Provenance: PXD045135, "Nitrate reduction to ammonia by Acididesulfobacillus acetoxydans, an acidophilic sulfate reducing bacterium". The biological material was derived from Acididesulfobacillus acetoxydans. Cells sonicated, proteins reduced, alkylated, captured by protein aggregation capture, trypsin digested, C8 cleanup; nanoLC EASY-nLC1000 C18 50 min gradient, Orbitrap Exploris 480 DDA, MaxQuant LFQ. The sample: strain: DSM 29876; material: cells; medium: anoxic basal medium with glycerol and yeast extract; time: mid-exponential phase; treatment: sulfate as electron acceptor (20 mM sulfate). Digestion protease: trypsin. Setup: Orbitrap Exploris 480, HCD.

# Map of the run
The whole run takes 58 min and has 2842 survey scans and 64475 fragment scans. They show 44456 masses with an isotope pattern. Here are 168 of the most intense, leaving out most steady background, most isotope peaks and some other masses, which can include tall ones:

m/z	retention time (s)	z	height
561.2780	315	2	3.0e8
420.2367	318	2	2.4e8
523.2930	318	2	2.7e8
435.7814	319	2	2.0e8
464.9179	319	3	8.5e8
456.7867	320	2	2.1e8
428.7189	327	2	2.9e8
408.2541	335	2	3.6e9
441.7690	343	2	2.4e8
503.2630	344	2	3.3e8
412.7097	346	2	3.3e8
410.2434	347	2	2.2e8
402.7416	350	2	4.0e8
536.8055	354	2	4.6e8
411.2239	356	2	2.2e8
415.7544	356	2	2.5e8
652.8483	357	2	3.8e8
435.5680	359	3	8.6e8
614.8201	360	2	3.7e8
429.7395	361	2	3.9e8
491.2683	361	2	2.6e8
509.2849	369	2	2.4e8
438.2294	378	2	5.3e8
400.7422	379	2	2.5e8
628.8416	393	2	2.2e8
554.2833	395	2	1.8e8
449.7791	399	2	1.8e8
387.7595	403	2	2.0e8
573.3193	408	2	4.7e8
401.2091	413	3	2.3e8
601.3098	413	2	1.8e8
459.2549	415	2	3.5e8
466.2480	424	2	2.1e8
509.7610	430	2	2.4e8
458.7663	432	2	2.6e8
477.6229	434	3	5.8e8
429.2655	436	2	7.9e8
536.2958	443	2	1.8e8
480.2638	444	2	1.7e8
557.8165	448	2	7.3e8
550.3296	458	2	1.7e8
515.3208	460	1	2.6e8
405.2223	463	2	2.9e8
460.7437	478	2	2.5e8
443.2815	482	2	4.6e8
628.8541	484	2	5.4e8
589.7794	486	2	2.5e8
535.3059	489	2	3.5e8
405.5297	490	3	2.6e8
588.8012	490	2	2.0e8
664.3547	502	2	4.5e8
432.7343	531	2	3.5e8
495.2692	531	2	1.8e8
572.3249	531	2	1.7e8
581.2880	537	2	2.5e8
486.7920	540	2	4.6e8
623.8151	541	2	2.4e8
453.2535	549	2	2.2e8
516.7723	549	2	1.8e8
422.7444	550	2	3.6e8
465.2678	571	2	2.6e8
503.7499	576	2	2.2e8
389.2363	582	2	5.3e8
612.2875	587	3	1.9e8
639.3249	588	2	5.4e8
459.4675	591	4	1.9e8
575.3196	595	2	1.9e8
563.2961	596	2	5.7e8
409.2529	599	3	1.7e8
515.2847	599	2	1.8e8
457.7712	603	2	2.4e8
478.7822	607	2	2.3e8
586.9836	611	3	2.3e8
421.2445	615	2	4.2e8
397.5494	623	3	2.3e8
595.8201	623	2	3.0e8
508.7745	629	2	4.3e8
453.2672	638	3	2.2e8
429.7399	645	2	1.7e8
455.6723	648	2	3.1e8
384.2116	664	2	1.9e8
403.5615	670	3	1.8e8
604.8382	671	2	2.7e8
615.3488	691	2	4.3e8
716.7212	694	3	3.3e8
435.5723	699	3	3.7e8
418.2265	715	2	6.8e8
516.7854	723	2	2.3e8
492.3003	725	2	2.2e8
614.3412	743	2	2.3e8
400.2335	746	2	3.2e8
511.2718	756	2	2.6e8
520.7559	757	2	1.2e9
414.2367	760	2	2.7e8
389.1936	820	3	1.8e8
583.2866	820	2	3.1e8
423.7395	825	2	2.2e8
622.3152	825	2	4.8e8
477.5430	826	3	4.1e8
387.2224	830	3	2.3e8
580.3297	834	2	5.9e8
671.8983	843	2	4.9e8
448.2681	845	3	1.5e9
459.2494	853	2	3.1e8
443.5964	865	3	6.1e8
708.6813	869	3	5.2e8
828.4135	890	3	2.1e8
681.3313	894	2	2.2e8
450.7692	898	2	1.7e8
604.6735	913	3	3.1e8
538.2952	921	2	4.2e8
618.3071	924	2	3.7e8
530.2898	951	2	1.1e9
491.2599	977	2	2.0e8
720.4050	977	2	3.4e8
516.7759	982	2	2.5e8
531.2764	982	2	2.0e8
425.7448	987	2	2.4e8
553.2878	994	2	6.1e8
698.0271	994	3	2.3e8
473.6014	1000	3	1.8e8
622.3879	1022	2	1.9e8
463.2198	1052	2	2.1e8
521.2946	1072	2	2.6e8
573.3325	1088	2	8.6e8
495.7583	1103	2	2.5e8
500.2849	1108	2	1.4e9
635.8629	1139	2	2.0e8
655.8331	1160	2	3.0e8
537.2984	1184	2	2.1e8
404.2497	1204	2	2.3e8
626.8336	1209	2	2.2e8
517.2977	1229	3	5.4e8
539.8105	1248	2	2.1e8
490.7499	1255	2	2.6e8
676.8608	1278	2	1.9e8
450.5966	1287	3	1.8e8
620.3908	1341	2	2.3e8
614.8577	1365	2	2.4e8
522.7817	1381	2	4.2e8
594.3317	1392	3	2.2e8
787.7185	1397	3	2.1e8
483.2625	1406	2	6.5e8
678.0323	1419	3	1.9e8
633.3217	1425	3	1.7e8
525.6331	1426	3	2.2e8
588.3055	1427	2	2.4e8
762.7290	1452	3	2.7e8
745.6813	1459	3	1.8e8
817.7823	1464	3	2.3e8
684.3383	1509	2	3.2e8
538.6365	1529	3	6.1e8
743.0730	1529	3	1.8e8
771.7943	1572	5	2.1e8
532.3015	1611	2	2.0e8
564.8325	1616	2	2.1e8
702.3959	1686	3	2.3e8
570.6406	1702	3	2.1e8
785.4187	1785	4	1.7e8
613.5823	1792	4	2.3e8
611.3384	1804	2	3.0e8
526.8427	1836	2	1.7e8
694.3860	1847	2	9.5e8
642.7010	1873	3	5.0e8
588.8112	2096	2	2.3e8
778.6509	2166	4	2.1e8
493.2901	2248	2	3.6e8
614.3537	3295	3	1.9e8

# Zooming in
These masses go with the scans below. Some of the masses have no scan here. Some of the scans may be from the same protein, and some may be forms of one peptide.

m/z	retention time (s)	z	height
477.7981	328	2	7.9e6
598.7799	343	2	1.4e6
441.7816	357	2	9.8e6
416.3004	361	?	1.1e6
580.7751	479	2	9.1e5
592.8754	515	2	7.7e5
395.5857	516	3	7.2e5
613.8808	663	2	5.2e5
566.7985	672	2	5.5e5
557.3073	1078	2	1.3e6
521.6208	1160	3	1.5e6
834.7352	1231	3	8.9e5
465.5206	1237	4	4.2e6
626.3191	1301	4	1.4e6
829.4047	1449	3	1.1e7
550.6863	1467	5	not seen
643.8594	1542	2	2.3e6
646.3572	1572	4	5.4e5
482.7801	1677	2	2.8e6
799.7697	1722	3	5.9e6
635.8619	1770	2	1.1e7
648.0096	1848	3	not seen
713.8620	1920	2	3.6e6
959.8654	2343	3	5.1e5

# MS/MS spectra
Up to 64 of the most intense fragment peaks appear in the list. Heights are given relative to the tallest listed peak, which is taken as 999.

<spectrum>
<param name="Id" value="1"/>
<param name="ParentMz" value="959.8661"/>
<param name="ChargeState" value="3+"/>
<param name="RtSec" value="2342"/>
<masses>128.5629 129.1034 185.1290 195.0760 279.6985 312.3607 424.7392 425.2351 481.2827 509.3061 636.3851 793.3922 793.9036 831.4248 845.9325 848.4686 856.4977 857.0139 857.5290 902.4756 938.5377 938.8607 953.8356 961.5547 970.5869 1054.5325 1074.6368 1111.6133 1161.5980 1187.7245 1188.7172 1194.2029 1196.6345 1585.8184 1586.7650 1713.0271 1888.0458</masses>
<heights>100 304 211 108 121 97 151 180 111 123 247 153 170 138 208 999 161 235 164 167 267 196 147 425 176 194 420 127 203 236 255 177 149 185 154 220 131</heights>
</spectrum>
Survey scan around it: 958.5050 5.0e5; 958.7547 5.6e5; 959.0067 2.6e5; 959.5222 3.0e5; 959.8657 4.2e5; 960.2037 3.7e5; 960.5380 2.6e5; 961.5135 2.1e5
Fragment annotation:
- 848.47: y7
- 424.74: y7(2+)
- 961.55: y8 +I
- 481.28: y8(2+)
- 1074.64: y9 +I
- 1111.61: b10
- 129.10: y1-H2O
Match: DFLHKASAQIVKNHDVIIMENLTIK
Confidence: 60%

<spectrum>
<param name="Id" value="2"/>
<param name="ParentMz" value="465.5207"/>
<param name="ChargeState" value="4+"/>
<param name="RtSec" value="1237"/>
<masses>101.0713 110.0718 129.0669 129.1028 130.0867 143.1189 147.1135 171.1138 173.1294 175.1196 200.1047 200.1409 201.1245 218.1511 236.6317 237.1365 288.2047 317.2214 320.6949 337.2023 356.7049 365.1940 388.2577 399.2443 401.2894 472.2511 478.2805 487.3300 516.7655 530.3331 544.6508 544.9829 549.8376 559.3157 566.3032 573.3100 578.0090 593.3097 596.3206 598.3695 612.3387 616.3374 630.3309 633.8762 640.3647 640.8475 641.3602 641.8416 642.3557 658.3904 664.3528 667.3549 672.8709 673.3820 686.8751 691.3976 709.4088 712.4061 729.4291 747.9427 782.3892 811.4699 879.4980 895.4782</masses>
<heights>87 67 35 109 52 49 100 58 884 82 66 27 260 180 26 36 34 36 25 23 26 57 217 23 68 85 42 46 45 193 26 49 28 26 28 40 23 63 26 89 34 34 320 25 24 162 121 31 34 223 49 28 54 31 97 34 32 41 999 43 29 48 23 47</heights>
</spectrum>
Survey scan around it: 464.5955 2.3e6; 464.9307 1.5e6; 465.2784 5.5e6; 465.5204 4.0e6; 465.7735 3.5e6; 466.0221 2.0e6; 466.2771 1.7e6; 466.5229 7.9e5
Fragment annotation:
- 147.11: y1 +K
- 218.15: y2 +A
- 317.22: y3 +V
- 388.26: y4 +A
- 487.33: y5 +V
- 549.84: y10(2+)
- 598.37: y11(2+) +P
- 399.24: y11(3+)
- 633.88: y12(2+) +A
- 691.40: y13(2+) +D
- 747.94: y14(2+) +L
- 544.65: y15(3+) +H
- 129.07: b2 +GA
- 365.19: b4 +VH
- 478.28: b5 +L
- 593.31: b6 +D
- 664.35: b7 +A
- 573.31: b11(2+)
- 630.33: b12(2+) +N
- 686.88: b13(2+) +L
- 129.10: y1-H2O
- 130.09: y1-NH3
- 201.12: y2-NH3
- 101.07: a2
- 200.14: a3
- 337.20: a4
- 596.32: internal PVREN
- 709.41: internal PVRENL
- 110.07: imm(H)
- 544.98: y15(3+) 13C
Match: GAVHLDAPVRENLVAVAK
Confidence: 99%

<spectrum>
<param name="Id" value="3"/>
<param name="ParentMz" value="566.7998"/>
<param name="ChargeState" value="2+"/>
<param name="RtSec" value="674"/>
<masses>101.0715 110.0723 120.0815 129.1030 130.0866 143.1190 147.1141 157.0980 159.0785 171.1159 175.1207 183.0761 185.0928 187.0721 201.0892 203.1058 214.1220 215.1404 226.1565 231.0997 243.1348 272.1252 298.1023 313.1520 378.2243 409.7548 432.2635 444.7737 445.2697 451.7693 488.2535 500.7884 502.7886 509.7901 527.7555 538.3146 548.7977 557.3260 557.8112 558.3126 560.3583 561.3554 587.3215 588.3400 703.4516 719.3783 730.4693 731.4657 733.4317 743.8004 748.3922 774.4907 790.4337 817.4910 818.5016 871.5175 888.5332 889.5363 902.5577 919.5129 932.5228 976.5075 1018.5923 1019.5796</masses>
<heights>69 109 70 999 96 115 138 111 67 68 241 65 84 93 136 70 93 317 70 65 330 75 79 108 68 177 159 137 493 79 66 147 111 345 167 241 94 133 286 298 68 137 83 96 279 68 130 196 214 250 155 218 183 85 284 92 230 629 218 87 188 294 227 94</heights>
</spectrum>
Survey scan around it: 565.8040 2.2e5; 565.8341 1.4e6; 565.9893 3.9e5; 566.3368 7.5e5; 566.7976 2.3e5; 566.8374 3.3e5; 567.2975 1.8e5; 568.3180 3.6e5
Fragment annotation:
- 147.11: y1 +K
- 588.34: y5
- 790.43: y7 +TT
- 976.51: y9 +GE
- 157.10: b2 +GV
- 214.12: b3 +G
- 130.09: y1-NH3
- 129.10: a2
Match: GVGETTDIVNK
Confidence: 99%
Apparently also in the isolation window: IEASGLKGSLR, 2+, precursor 565.83. Ions: y1 175.12, b2 243.13, y4 432.26, y5 560.36, y8 817.49, y9 888.53

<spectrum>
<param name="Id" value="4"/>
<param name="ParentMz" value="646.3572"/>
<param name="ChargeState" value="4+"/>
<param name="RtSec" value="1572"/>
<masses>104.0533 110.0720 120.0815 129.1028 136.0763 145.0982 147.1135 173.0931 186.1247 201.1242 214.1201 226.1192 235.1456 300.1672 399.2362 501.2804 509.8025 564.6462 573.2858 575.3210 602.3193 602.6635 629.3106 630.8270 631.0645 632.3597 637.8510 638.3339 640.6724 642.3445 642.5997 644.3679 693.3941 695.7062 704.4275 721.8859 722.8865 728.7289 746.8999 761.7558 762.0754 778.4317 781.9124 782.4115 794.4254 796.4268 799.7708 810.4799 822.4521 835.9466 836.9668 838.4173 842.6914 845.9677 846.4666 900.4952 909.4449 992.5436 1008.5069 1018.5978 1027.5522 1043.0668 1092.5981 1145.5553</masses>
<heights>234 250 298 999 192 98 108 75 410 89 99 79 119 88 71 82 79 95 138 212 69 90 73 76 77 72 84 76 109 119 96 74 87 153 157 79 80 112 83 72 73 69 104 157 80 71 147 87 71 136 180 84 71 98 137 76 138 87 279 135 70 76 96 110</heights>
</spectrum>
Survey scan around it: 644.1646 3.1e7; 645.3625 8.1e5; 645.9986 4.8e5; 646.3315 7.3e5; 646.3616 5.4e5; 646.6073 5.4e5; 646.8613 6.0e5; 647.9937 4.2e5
Fragment annotation:
- 147.11: y1 +K
- 693.39: y6
- 1008.51: y9 +GEE
- 1145.56: y10 +H
- 573.29: y10(2+)
- 721.89: y13(2+) +LAL
- 778.43: y14(2+) +L
- 835.95: y15(2+) +D
- 638.33: y17(3+) +NK
- 992.54: y18(2+) +A
- 1043.07: y19(2+) +T
- 695.71: y19(3+)
- 1092.60: y20(2+) +V
- 728.73: y20(3+)
- 761.76: y21(3+) +V
- 799.77: y22(3+) +N
- 186.12: b2 +GK
- 300.17: b3 +N
- 399.24: b4 +V
- 1027.55: b10
- 129.10: y1-H2O
- 201.12: y2-NH3
- 110.07: imm(H)
- 120.08: imm(F)
Match: GKNVVTANKDLLALHGEELFNTAK
Confidence: 99%

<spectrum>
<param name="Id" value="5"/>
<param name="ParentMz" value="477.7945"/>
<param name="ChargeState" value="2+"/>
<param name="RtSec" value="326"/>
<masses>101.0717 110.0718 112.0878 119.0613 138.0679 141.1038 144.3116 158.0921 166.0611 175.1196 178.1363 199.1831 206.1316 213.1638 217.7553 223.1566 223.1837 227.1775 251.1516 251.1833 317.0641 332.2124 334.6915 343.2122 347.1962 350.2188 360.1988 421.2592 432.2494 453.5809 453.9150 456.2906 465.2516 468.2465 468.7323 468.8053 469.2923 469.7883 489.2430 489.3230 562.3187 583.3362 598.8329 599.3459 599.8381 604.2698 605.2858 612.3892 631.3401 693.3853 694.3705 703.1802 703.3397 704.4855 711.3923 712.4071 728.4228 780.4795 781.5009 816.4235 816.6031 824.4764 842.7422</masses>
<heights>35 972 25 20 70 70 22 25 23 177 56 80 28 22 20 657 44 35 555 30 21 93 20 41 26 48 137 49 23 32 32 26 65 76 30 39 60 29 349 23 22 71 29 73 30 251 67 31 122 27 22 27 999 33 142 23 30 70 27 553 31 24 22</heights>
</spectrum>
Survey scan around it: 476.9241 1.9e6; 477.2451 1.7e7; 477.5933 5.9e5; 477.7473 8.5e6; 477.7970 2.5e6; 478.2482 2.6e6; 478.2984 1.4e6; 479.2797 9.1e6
Fragment annotation:
- 175.12: y1 +R
- 343.21: y3 +PA
- 728.42: y6 +QTR
- 421.26: y7(2+) +L
- 227.18: b2 +IL
- 456.29: b4 +QT
- 612.39: b5 +R
- 780.48: b7 +PA
- 158.09: y1-NH3
- 583.34: y5-NH3
- 711.39: y6-NH3
- 824.48: y7-NH3
- 199.18: a2
- 469.29: precursor-NH3(2+)
- 101.07: imm(Q)
- 112.09: imm(R-NH3)
Match: ILQTRPAR
Confidence: 90%

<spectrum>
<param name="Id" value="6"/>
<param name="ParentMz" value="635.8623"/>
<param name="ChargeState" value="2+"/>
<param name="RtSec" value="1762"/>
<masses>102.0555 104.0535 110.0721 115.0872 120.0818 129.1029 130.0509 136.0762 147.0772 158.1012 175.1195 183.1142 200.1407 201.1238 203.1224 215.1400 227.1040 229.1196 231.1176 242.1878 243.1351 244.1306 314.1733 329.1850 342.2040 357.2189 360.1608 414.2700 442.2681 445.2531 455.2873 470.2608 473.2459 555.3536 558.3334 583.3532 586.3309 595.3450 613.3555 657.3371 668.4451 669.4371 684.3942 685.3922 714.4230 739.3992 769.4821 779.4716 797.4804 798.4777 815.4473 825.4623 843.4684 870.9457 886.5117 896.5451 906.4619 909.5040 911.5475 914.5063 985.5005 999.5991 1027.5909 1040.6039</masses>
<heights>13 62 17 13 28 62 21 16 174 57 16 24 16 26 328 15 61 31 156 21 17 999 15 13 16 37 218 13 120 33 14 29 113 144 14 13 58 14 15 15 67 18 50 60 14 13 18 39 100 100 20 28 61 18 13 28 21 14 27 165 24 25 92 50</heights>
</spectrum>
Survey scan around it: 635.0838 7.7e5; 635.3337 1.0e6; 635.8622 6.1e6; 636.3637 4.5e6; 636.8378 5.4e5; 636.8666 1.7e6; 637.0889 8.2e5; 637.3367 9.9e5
Fragment annotation:
- 147.08: y1 +Q
- 244.13: y2 +P
- 357.22: y3 +L
- 685.39: y6 +KEA
- 798.48: y7 +L
- 1040.60: y9 +EI
- 231.12: b2 +MV
- 360.16: b3 +E
- 473.25: b4 +I
- 586.33: b5 +L
- 714.42: b6 +K
- 843.47: b7 +E
- 914.51: b8 +A
- 1027.59: b9 +L
- 130.05: y1-NH3
- 227.10: y2-NH3
- 825.46: b7-H2O
- 203.12: a2
- 445.25: a4
- 558.33: a5
- 886.51: a8
- 999.60: a9
- 201.12: internal VE-CO
- 215.14: internal EI-CO
- 229.12: internal VE
- 242.19: internal LK
- 243.14: internal EI
- 314.17: internal EAL
- 329.19: internal KEA
- 342.20: internal VEI
- 442.27: internal LKEA
- 455.29: internal VEIL
- 102.06: imm(E)
- 104.05: imm(M)
Match: MVEILKEALPQ
Confidence: 99%

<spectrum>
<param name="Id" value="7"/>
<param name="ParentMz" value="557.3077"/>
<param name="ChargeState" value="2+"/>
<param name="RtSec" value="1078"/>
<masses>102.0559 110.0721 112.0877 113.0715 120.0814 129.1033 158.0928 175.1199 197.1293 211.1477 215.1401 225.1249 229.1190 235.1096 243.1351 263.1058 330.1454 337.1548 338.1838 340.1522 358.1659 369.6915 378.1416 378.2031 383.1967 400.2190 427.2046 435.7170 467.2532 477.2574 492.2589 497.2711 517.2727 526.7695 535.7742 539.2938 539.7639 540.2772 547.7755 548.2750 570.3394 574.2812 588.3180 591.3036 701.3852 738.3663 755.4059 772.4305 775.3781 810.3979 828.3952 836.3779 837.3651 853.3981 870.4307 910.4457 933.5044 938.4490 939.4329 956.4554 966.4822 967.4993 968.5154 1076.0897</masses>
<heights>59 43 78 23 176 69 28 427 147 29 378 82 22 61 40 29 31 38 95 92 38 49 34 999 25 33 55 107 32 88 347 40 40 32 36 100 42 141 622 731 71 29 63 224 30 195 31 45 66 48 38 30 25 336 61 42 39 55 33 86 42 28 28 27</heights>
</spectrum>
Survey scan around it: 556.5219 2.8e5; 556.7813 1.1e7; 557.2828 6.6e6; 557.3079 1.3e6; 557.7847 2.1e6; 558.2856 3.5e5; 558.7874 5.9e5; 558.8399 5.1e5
Fragment annotation:
- 175.12: y1 +R
- 517.27: y5
- 588.32: y6 +A
- 701.39: y7 +L
- 772.43: y8 +A
- 158.09: y1-NH3
- 330.15: y3-NH3
- 755.41: y8-NH3
- 378.20: y8-NH3(2+)
- 477.26: y10-H2O(2+)
- 112.09: imm(R-NH3)
Match: AAAQALAGLGDR
Confidence: 90%

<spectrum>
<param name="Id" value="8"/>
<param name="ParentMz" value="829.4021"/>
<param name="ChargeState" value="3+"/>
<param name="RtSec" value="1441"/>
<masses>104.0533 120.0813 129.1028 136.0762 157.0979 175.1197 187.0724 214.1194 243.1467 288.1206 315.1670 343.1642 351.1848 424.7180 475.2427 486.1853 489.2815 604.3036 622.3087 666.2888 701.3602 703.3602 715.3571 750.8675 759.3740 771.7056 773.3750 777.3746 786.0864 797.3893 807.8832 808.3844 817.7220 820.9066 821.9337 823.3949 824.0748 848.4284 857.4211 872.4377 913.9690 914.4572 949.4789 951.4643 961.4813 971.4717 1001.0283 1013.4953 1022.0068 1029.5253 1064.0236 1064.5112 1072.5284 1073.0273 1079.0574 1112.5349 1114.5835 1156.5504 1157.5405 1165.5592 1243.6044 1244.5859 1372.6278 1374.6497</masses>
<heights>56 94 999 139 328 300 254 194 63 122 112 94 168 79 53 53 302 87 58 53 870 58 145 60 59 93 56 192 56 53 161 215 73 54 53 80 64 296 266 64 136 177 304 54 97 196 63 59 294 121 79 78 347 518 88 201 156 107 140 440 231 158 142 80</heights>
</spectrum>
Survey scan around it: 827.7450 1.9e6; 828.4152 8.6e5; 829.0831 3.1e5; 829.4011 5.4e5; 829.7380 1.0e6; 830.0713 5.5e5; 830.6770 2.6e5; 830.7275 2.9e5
Fragment annotation:
- 175.12: y1 +R
- 489.28: y4 +KAD
- 604.30: y5 +D
- 701.36: y6 +P
- 351.18: y6(2+)
- 848.43: y7 +F
- 424.72: y7(2+)
- 949.48: y8 +T
- 475.24: y8(2+)
- 1112.53: y9 +Y
- 1372.63: y11 +EM
- 750.87: y12(2+) +K
- 807.88: y13(2+) +N
- 857.42: y14(2+) +V
- 913.97: y15(2+) +I
- 971.47: y16(2+) +D
- 1022.01: y17(2+) +T
- 1072.53: y18(2+) +T
- 1165.56: y20(2+) +GE
- 777.37: y20(3+)
- 157.10: b2 +GV
- 214.12: b3 +G
- 343.16: b4 +E
- 773.38: b8
- 872.44: b9 +V
- 1114.58: b11 +NK
- 1243.60: b12 +E
- 622.31: b12(2+)
- 1374.65: b13 +M
- 1156.55: b21(2+)
- 1013.50: y17-NH3(2+)
- 1064.02: y18-NH3(2+)
- 129.10: a2
- 315.17: a4
- 823.39: precursor-H2O(3+)
- 187.07: internal GE
- 243.15: internal NK
- 288.12: internal GET
- 104.05: imm(M)
- 120.08: imm(F)
- 136.08: imm(Y)
- 808.38: y13(2+) 13C
- 1073.03: y18(2+) 13C
Match: GVGETTDIVNKEMYTFPDKADR
Confidence: 99%

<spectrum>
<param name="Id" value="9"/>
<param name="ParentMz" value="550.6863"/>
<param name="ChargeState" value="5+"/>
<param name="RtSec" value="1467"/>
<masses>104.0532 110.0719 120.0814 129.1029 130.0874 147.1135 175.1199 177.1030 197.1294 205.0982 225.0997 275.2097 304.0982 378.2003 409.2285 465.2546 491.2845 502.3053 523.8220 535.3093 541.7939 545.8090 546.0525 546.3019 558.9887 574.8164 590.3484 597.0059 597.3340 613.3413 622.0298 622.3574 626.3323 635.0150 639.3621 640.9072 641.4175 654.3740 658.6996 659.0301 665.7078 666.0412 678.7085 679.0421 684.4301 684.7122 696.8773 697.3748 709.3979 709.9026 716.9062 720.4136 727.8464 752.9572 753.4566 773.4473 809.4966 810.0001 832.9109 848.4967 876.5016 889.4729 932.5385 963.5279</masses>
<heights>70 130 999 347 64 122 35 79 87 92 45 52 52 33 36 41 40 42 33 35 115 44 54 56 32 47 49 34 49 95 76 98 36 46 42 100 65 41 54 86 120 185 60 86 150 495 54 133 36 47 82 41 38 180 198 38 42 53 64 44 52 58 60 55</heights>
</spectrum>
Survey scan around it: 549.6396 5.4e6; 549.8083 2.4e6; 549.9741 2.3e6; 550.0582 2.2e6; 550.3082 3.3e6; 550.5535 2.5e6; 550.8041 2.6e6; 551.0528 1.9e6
Fragment annotation: no assignments
Match: unknown

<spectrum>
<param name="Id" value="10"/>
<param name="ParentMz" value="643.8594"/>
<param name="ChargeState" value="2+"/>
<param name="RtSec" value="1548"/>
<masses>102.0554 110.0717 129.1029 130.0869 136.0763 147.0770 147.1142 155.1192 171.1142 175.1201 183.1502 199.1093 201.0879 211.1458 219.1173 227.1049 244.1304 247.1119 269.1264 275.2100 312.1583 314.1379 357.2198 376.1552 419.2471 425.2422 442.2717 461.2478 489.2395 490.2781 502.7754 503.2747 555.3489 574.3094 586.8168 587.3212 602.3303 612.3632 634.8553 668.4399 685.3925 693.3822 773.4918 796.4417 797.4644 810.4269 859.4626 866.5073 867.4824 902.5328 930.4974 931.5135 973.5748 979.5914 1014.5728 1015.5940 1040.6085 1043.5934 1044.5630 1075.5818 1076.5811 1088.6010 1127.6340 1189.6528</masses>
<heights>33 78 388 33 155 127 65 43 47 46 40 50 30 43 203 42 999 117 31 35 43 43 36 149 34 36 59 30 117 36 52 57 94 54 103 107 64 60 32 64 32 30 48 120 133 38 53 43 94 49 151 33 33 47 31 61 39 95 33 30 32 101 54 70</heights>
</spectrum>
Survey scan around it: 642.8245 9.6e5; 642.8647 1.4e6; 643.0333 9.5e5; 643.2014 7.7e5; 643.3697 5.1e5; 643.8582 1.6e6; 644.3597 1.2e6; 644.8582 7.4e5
Relative to scan 6, this peptide measures about 15.99 Da heavier. Recurring here: scan 6's y1, y2, y3, y6 and y9. Moved by the same mass: that scan's b2 to 247.11, b3 to 376.16, b4 to 489.24, b5 to 602.33, b7 to 859.46.
Fragment annotation:
- 147.08: y1 +Q
- 244.13: y2 +P
- 357.22: y3 +L
- 685.39: y6 +KEA
- 1040.61: y9 +EIL
- 247.11: b2 +M[Oxidation]V
- 376.16: b3 +E
- 489.24: b4 +I
- 602.33: b5 +L
- 859.46: b7 +KE
- 930.50: b8 +A
- 1043.59: b9 +L
- 227.10: y2-NH3
- 312.16: b3-CH4SO
- 425.24: b4-CH4SO
- 866.51: b8-CH4SO
- 979.59: b9-CH4SO
- 219.12: a2
- 461.25: a4
- 1015.59: a9
- 634.86: precursor-H2O(2+)
- 183.15: internal LP-CO
- 201.09: internal EA
- 211.15: internal LP
- 102.06: imm(E)
Match: M[Oxidation]VEILKEALPQ
Confidence: 99%

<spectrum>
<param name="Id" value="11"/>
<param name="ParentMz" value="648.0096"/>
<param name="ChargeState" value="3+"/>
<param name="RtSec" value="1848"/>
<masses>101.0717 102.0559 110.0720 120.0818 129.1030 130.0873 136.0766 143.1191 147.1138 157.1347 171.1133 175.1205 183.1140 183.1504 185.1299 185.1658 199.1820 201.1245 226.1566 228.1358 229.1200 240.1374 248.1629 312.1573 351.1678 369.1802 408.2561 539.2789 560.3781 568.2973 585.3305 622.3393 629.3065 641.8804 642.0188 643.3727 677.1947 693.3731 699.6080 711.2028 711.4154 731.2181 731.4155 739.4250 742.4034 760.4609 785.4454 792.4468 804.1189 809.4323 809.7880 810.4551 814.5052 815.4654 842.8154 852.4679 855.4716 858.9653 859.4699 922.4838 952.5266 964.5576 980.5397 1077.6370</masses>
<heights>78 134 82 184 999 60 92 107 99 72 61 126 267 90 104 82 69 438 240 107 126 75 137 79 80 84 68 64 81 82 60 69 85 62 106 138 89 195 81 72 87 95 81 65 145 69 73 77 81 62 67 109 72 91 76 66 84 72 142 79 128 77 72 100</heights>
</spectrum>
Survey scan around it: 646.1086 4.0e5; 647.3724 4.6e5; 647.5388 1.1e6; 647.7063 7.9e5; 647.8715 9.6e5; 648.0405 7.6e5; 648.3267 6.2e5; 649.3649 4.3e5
Fragment annotation: no assignments
Match: no peptide assigned

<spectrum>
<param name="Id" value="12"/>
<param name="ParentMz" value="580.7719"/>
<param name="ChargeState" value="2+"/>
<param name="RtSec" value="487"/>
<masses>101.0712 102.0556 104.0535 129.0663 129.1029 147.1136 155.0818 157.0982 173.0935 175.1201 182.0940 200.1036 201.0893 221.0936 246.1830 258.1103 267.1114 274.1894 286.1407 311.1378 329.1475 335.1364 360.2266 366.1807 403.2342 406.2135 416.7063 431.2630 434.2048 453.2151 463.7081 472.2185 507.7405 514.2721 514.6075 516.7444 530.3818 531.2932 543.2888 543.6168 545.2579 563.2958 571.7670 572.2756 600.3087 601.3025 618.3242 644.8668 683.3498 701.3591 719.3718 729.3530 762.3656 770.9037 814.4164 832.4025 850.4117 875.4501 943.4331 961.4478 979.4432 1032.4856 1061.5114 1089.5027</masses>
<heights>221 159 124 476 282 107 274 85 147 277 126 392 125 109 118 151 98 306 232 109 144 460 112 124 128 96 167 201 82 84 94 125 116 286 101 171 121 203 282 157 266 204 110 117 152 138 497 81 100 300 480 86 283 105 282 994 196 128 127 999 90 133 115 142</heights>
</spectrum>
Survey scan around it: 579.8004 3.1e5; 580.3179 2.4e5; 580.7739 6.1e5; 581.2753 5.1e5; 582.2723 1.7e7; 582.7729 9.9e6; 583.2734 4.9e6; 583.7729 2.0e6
Fragment annotation: no assignments
Match: no reliable match

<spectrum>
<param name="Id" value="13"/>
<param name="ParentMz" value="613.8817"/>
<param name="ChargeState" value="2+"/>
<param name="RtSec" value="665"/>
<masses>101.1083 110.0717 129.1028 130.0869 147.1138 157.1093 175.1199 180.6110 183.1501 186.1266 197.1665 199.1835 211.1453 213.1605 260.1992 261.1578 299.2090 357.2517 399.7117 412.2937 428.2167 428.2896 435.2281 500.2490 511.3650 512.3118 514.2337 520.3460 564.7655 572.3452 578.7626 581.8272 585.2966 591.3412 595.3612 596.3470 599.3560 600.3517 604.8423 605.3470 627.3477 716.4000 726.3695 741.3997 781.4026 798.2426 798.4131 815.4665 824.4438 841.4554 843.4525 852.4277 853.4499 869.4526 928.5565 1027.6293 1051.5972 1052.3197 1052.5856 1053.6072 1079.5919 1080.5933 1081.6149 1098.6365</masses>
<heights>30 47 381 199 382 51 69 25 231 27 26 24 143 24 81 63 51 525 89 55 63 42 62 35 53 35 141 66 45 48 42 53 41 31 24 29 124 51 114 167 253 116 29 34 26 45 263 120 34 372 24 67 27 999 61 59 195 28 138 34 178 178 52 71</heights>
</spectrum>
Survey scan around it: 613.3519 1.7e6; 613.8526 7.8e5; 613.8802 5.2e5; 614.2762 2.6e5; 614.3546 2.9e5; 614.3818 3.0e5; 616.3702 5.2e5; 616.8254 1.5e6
Fragment annotation:
- 147.11: y1 +K
- 261.16: y2 +N
- 815.47: y7
- 928.56: y8 +L
- 1027.63: y9 +V
- 299.21: b3 +AKV
- 412.29: b4 +L
- 129.10: y1-H2O
- 130.09: y1-NH3
- 627.35: y5-H2O
- 101.11: imm(K)
Match: AKVLGIK[Acetyl]DVNK
Confidence: 65%
Apparently also in the isolation window: RILEDNGAPIK, 2+, precursor 613.35. Ions: y2 260.20, y3 357.25, y4 428.29, y6 599.36, b7 798.41, b8 869.45, b10 1079.59

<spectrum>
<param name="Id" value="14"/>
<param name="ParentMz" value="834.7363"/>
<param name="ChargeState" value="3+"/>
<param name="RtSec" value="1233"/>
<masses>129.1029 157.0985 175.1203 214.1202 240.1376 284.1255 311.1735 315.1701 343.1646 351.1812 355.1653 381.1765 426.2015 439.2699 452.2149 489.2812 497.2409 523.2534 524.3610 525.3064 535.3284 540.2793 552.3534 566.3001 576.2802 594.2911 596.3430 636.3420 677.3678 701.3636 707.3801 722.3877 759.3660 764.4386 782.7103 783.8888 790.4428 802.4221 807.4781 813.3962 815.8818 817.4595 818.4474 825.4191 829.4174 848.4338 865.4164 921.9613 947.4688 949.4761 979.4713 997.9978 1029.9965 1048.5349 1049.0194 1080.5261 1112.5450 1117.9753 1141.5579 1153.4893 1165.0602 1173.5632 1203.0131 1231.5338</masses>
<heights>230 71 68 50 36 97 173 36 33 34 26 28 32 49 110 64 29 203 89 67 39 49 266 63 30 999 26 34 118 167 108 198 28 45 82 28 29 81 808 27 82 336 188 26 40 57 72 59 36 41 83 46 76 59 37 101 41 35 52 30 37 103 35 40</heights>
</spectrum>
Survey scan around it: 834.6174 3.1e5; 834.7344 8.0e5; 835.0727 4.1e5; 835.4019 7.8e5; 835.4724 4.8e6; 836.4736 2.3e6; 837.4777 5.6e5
Relative to scan 8, the neutral mass is about 16.00 Da heavier. Shared peaks include scan 8's b4, y1, y4, y6, y6(2+), y7, y8 and y9. Shifted by that mass, divided by the ion's charge: that scan's y13(2+) to 815.88, y14(2+) to 865.42, y15(2+) to 921.96, y16(2+) to 979.47, y17(2+) to 1030.00.
Fragment annotation:
- 175.12: y1 +R
- 489.28: y4 +KAD
- 701.36: y6 +PD
- 351.18: y6(2+)
- 848.43: y7 +F
- 949.48: y8 +T
- 1112.55: y9 +Y
- 815.88: y13(2+)
- 865.42: y14(2+) +V
- 921.96: y15(2+) +I
- 979.47: y16(2+) +D
- 1030.00: y17(2+) +T
- 1080.53: y18(2+) +T
- 1173.56: y20(2+) +GE
- 782.71: y20(3+)
- 157.10: b2 +GV
- 214.12: b3 +G
- 343.16: b4 +E
- 783.89: y13-CH4SO(2+)
- 998.00: y17-CH4SO(2+)
- 1141.56: y20-CH4SO(2+)
- 426.20: b5-H2O
- 129.10: a2
- 315.17: a4
Match: GVGETTDIVNKEM[Oxidation]YTFPDKADR
Confidence: 99%

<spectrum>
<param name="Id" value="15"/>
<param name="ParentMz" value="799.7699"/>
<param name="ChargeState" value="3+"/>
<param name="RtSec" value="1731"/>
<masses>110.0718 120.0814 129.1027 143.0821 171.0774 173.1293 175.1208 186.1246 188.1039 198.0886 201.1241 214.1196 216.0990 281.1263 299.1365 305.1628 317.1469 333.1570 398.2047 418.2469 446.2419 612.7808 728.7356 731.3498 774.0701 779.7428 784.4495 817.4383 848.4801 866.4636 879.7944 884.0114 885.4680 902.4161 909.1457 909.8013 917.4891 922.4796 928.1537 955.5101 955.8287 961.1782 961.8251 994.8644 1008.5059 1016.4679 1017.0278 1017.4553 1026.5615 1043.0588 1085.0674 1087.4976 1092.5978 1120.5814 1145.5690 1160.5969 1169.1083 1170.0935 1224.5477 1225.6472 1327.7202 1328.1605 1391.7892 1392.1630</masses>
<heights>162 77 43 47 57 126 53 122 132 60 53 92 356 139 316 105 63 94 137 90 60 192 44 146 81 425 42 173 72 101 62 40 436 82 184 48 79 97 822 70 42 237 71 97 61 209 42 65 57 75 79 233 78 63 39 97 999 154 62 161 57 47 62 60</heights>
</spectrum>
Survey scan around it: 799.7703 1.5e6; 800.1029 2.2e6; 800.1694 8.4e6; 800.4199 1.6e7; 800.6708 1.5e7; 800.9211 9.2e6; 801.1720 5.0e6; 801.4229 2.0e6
Compared with scan 4, the neutral mass is about 185.11 Da lighter. Recurring here: that scan's y9, y10, y19(2+), y20(2+) and y20(3+). Shifted by that mass: that scan's b4 to 214.12 (b2 here).
Fragment annotation:
- 1008.51: y9
- 1145.57: y10 +H
- 1043.06: y19(2+)
- 1092.60: y20(2+) +V
- 728.74: y20(3+)
- 214.12: b2 +NV
- 129.10: y1-H2O
- 201.12: y2-NH3
- 186.12: a2
- 110.07: imm(H)
- 120.08: imm(F)
Match: NVVTANKDLLALHGEELFNTAK
Confidence: 60%
Apparently also in the isolation window: NTTVGAGFLPAHLRPIAGSLHANGNPWSGER, 4+, precursor 800.17. Ions: y1 175.12, b2 216.10, b3 317.15, y6 731.35, y8 902.42, y10 1087.50

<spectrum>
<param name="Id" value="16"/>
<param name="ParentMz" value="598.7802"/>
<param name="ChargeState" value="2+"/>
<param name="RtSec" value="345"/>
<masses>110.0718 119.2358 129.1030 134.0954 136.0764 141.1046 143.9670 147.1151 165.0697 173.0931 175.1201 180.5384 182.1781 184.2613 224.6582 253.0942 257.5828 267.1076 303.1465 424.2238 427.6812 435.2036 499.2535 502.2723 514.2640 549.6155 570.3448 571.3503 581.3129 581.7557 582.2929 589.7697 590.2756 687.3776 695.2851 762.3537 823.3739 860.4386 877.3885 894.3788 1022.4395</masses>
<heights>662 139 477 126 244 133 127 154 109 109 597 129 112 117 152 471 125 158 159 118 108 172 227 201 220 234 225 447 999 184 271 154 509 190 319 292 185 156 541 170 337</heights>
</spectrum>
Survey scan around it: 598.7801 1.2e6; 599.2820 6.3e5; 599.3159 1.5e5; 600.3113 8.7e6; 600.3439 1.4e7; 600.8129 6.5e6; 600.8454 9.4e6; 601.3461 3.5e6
Fragment annotation:
- 175.12: y1 +R
- 502.27: y4 +QAQ
- 762.35: y6 +ME
- 877.39: y7 +D
- 435.20: b3 +YRD
- 695.29: b5 +ME
- 894.38: b7 +QA
- 1022.44: b8 +Q
- 303.15: b2-NH3
- 589.77: precursor-H2O(2+)
- 590.28: precursor-NH3(2+)
- 136.08: imm(Y)
Match: YRDMEQAQR
Confidence: 99%

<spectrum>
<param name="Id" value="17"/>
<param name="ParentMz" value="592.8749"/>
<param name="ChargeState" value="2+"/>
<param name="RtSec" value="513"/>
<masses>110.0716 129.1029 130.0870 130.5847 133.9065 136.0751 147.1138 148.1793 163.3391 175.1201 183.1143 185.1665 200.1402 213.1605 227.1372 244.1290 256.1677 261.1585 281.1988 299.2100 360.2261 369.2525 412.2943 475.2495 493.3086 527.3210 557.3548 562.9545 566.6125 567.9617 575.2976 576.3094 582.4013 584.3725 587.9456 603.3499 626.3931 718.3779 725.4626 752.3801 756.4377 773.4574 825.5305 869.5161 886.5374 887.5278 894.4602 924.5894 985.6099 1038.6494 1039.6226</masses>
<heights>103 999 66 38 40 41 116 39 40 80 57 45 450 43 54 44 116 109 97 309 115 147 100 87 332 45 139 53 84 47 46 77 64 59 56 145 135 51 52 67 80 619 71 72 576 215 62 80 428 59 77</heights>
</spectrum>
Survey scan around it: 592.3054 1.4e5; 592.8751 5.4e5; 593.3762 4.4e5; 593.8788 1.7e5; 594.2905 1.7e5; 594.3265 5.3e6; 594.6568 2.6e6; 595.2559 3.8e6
Fragment annotation:
- 147.11: y1 +K
- 261.16: y2 +N
- 360.23: y3 +V
- 475.25: y4 +D
- 603.35: y5 +K
- 773.46: y7 +GI
- 886.54: y8 +L
- 985.61: y9 +V
- 493.31: y9(2+)
- 557.35: y10(2+) +K
- 200.14: b2 +AK
- 299.21: b3 +V
- 412.29: b4 +L
- 582.40: b6 +GI
- 825.53: b8 +KD
- 924.59: b9 +V
- 129.10: y1-H2O
- 130.09: y1-NH3
- 244.13: y2-NH3
- 869.52: y8-NH3
- 183.11: b2-NH3
- 281.20: b3-H2O
- 185.17: internal VL-CO
- 213.16: internal VL
Match: AKVLGIKDVNK
Confidence: 99%

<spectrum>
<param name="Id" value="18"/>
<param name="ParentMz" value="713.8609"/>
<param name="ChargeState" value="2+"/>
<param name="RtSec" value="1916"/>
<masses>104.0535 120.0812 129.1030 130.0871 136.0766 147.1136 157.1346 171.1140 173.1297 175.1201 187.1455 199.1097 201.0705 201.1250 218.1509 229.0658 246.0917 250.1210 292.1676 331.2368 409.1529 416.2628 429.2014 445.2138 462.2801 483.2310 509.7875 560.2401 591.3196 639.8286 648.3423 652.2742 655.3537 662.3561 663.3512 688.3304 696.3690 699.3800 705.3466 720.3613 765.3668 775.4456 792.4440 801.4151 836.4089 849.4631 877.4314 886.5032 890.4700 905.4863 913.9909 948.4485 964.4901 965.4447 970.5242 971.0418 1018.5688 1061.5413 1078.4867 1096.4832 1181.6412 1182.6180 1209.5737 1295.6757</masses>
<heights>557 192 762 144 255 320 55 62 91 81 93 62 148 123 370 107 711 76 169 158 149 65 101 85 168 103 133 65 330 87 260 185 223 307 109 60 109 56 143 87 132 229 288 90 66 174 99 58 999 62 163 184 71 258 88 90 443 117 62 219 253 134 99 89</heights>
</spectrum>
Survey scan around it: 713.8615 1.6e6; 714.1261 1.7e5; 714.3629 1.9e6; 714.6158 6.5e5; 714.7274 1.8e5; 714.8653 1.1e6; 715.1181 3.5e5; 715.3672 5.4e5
Fragment annotation:
- 147.11: y1 +K
- 218.15: y2 +A
- 331.24: y3 +L
- 462.28: y4 +M
- 591.32: y5 +E
- 662.36: y6 +A
- 775.45: y7 +I
- 890.47: y8 +D
- 1018.57: y9 +K
- 509.79: y9(2+)
- 1181.64: y10 +Y
- 1295.68: y11 +N
- 648.34: y11(2+)
- 246.09: b2 +MN
- 409.15: b3 +Y
- 652.27: b5 +KD
- 765.37: b6 +I
- 836.41: b7 +A
- 965.44: b8 +E
- 483.23: b8(2+)
- 1096.48: b9 +M
- 1209.57: b10 +L
- 129.10: y1-H2O
- 130.09: y1-NH3
- 201.13: y2-NH3
- 639.83: y11-NH3(2+)
- 229.07: b2-NH3
- 1078.49: b9-H2O
- 705.35: precursor-NH3(2+)
- 292.17: internal YK
- 429.20: internal DIAE
- 445.21: internal IAEM
- 104.05: imm(M)
- 136.08: imm(Y)
Match: MNYKDIAEMLAK
Confidence: 99%

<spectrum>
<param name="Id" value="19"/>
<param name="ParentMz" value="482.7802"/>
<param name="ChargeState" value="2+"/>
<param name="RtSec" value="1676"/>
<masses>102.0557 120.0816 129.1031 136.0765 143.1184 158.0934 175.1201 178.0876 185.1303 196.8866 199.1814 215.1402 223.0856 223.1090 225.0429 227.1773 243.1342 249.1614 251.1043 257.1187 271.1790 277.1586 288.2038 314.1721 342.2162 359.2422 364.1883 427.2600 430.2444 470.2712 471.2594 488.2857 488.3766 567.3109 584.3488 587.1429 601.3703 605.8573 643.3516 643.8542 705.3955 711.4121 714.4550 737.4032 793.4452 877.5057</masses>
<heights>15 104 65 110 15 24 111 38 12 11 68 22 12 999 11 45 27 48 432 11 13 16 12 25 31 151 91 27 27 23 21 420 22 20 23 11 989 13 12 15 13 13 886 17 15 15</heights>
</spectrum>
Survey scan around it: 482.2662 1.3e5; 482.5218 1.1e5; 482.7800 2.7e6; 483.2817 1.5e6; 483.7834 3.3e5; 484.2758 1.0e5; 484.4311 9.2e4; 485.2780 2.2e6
Fragment annotation:
- 175.12: y1 +R
- 288.20: y2 +L
- 359.24: y3 +A
- 488.29: y4 +E
- 601.37: y5 +L
- 714.46: y6 +I
- 251.10: b2 +SY
- 364.19: b3 +I
- 158.09: y1-NH3
- 271.18: y2-NH3
- 342.22: y3-NH3
- 470.27: y4-H2O
- 471.26: y4-NH3
- 584.35: y5-NH3
- 223.11: a2
- 185.13: internal AL
- 199.18: internal IL-CO
- 215.14: internal LE-CO
- 227.18: internal IL
- 243.13: internal LE
- 249.16: internal YI-CO
- 277.16: internal YI
- 314.17: internal LEA
- 427.26: internal ILEA
- 102.06: imm(E)
- 136.08: imm(Y)
Match: SYILEALR
Confidence: 99%

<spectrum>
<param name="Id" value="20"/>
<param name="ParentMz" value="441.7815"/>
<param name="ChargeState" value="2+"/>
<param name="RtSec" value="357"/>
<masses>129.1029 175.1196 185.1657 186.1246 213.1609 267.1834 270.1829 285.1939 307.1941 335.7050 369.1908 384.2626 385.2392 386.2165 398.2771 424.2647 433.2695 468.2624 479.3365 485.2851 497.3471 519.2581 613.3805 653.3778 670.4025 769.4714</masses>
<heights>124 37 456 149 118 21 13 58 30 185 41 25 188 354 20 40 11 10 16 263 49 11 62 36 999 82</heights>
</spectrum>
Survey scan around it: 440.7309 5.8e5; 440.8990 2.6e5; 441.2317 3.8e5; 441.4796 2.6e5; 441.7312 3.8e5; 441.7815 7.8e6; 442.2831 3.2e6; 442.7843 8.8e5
Fragment annotation:
- 175.12: y1 +R
- 386.22: y3 +PN
- 485.29: y4 +V
- 613.38: y5 +K
- 307.19: y5(2+)
- 670.40: y6 +G
- 335.71: y6(2+)
- 769.47: y7 +V
- 385.24: y7(2+)
- 213.16: b2 +LV
- 270.18: b3 +G
- 398.28: b4 +K
- 497.35: b5 +V
- 369.19: y3-NH3
- 468.26: y4-NH3
- 653.38: y6-NH3
- 479.34: b5-H2O
- 185.17: a2
- 433.27: precursor-NH3(2+)
- 186.12: internal GK
- 285.19: internal VGK
- 384.26: internal VGKV
Match: LVGKVPNR
Confidence: 99%

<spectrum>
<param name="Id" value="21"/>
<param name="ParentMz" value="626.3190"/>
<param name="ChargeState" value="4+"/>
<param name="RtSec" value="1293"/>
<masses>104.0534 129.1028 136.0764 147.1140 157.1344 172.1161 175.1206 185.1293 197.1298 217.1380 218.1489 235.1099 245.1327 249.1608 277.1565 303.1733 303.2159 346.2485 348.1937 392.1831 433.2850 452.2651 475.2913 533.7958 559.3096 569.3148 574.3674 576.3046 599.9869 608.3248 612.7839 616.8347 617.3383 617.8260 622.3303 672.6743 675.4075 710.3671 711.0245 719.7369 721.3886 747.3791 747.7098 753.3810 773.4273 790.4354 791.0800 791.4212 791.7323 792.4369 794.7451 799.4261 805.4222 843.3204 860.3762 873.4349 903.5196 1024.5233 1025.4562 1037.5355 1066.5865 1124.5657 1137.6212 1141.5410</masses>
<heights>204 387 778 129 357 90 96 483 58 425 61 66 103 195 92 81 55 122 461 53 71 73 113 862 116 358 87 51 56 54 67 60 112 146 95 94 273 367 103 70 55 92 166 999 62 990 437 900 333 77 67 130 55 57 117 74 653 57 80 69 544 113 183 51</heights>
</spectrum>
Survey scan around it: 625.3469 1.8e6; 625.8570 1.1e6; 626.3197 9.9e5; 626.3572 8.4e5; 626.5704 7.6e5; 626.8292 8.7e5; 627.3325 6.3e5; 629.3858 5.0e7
Fragment annotation:
- 175.12: y1 +R
- 559.31: y9(2+)
- 873.43: y14(2+)
- 672.67: y16(3+) +NR
- 710.37: y17(3+) +L
- 753.38: y18(3+) +E
- 791.08: y19(3+) +L
- 245.13: b2 +ML
- 217.14: a2
- 104.05: imm(M)
- 791.42: y19(3+) 13C
Match: MLELNRPEWTDEKTGELERR
Confidence: 90%

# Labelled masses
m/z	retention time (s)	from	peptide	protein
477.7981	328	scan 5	ILQTRPAR	truB
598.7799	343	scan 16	YRDMEQAQR	HEAT repeat protein (A0A8S0Y3U3)
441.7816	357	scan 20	LVGKVPNR	Redox-active disulfide protein 2 (A0A8S0XX63)
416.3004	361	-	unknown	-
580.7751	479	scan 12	unknown	-
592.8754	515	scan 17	AKVLGIKDVNK	Fructose-1,6-bisphosphatase (A0A8S0W6D3)
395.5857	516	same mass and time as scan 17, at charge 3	AKVLGIKDVNK	Fructose-1,6-bisphosphatase (A0A8S0W6D3)
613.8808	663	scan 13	AKVLGIK[Acetyl]DVNK (uncertain)	Fructose-1,6-bisphosphatase (A0A8S0W6D3), if the peptide is right
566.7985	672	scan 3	GVGETTDIVNK	hisS
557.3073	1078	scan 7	AAAQALAGLGDR	HEAT repeat protein (A0A8S0Y3U3)
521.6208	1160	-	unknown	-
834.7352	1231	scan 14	GVGETTDIVNKEM[Oxidation]YTFPDKADR	hisS
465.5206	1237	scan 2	GAVHLDAPVRENLVAVAK	Fructose-1,6-bisphosphatase (A0A8S0W6D3)
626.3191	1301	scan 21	MLELNRPEWTDEKTGELERR	HEAT repeat protein (A0A8S0Y3U3)
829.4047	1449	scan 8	GVGETTDIVNKEMYTFPDKADR	hisS
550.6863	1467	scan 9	unknown	-
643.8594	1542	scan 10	M[Oxidation]VEILKEALPQ	Redox-active disulfide protein 2 (A0A8S0XX63)
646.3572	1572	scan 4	GKNVVTANKDLLALHGEELFNTAK	Homoserine dehydrogenase (A0A8S0WYT0)
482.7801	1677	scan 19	SYILEALR	Homoserine dehydrogenase (A0A8S0WYT0)
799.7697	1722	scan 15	NVVTANKDLLALHGEELFNTAK (uncertain)	Homoserine dehydrogenase (A0A8S0WYT0), if the peptide is right
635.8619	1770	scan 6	MVEILKEALPQ	Redox-active disulfide protein 2 (A0A8S0XX63)
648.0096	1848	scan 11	unknown	-
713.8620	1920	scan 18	MNYKDIAEMLAK	2-hydroxyhexa-2,4-dienoate hydratase (A0A8S0X4M9)
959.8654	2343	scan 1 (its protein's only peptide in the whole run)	DFLHKASAQIVKNHDVIIMENLTIK (uncertain)	Transposase IS605, OrfB, C-terminal (A0A8S0WYB3), if the peptide is right (rests on one peptide)

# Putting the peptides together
- Scans 2 and 17: 2 peptides of Fructose-1,6-bisphosphatase (DEACI_0376, A0A8S0W6D3). These scans cover residues 131-148 and 243-253 of its 324 residues. Scan 13 may belong here too.
- Scans 3, 8 and 14: 2 peptides of Histidine--tRNA ligase (hisS, A0A8S0WYW9). These scans cover residues 53-74 of its 425 residues.
- Scans 4 and 19: 2 peptides of Homoserine dehydrogenase (DEACI_0775, A0A8S0WYT0). These scans cover residues 87-94 and 96-119 of its 429 residues. Scan 15 may belong here too.
- Scans 6, 10 and 20: 2 peptides of Redox-active disulfide protein 2 (DEACI_1448, A0A8S0XX63). These scans cover residues 61-68 and 71-81 of its 81 residues.
- Scans 7, 16 and 21: 3 peptides of HEAT repeat protein (DEACI_2826, A0A8S0Y3U3). These scans cover residues 1-20, 304-312 and 416-427 of its 460 residues.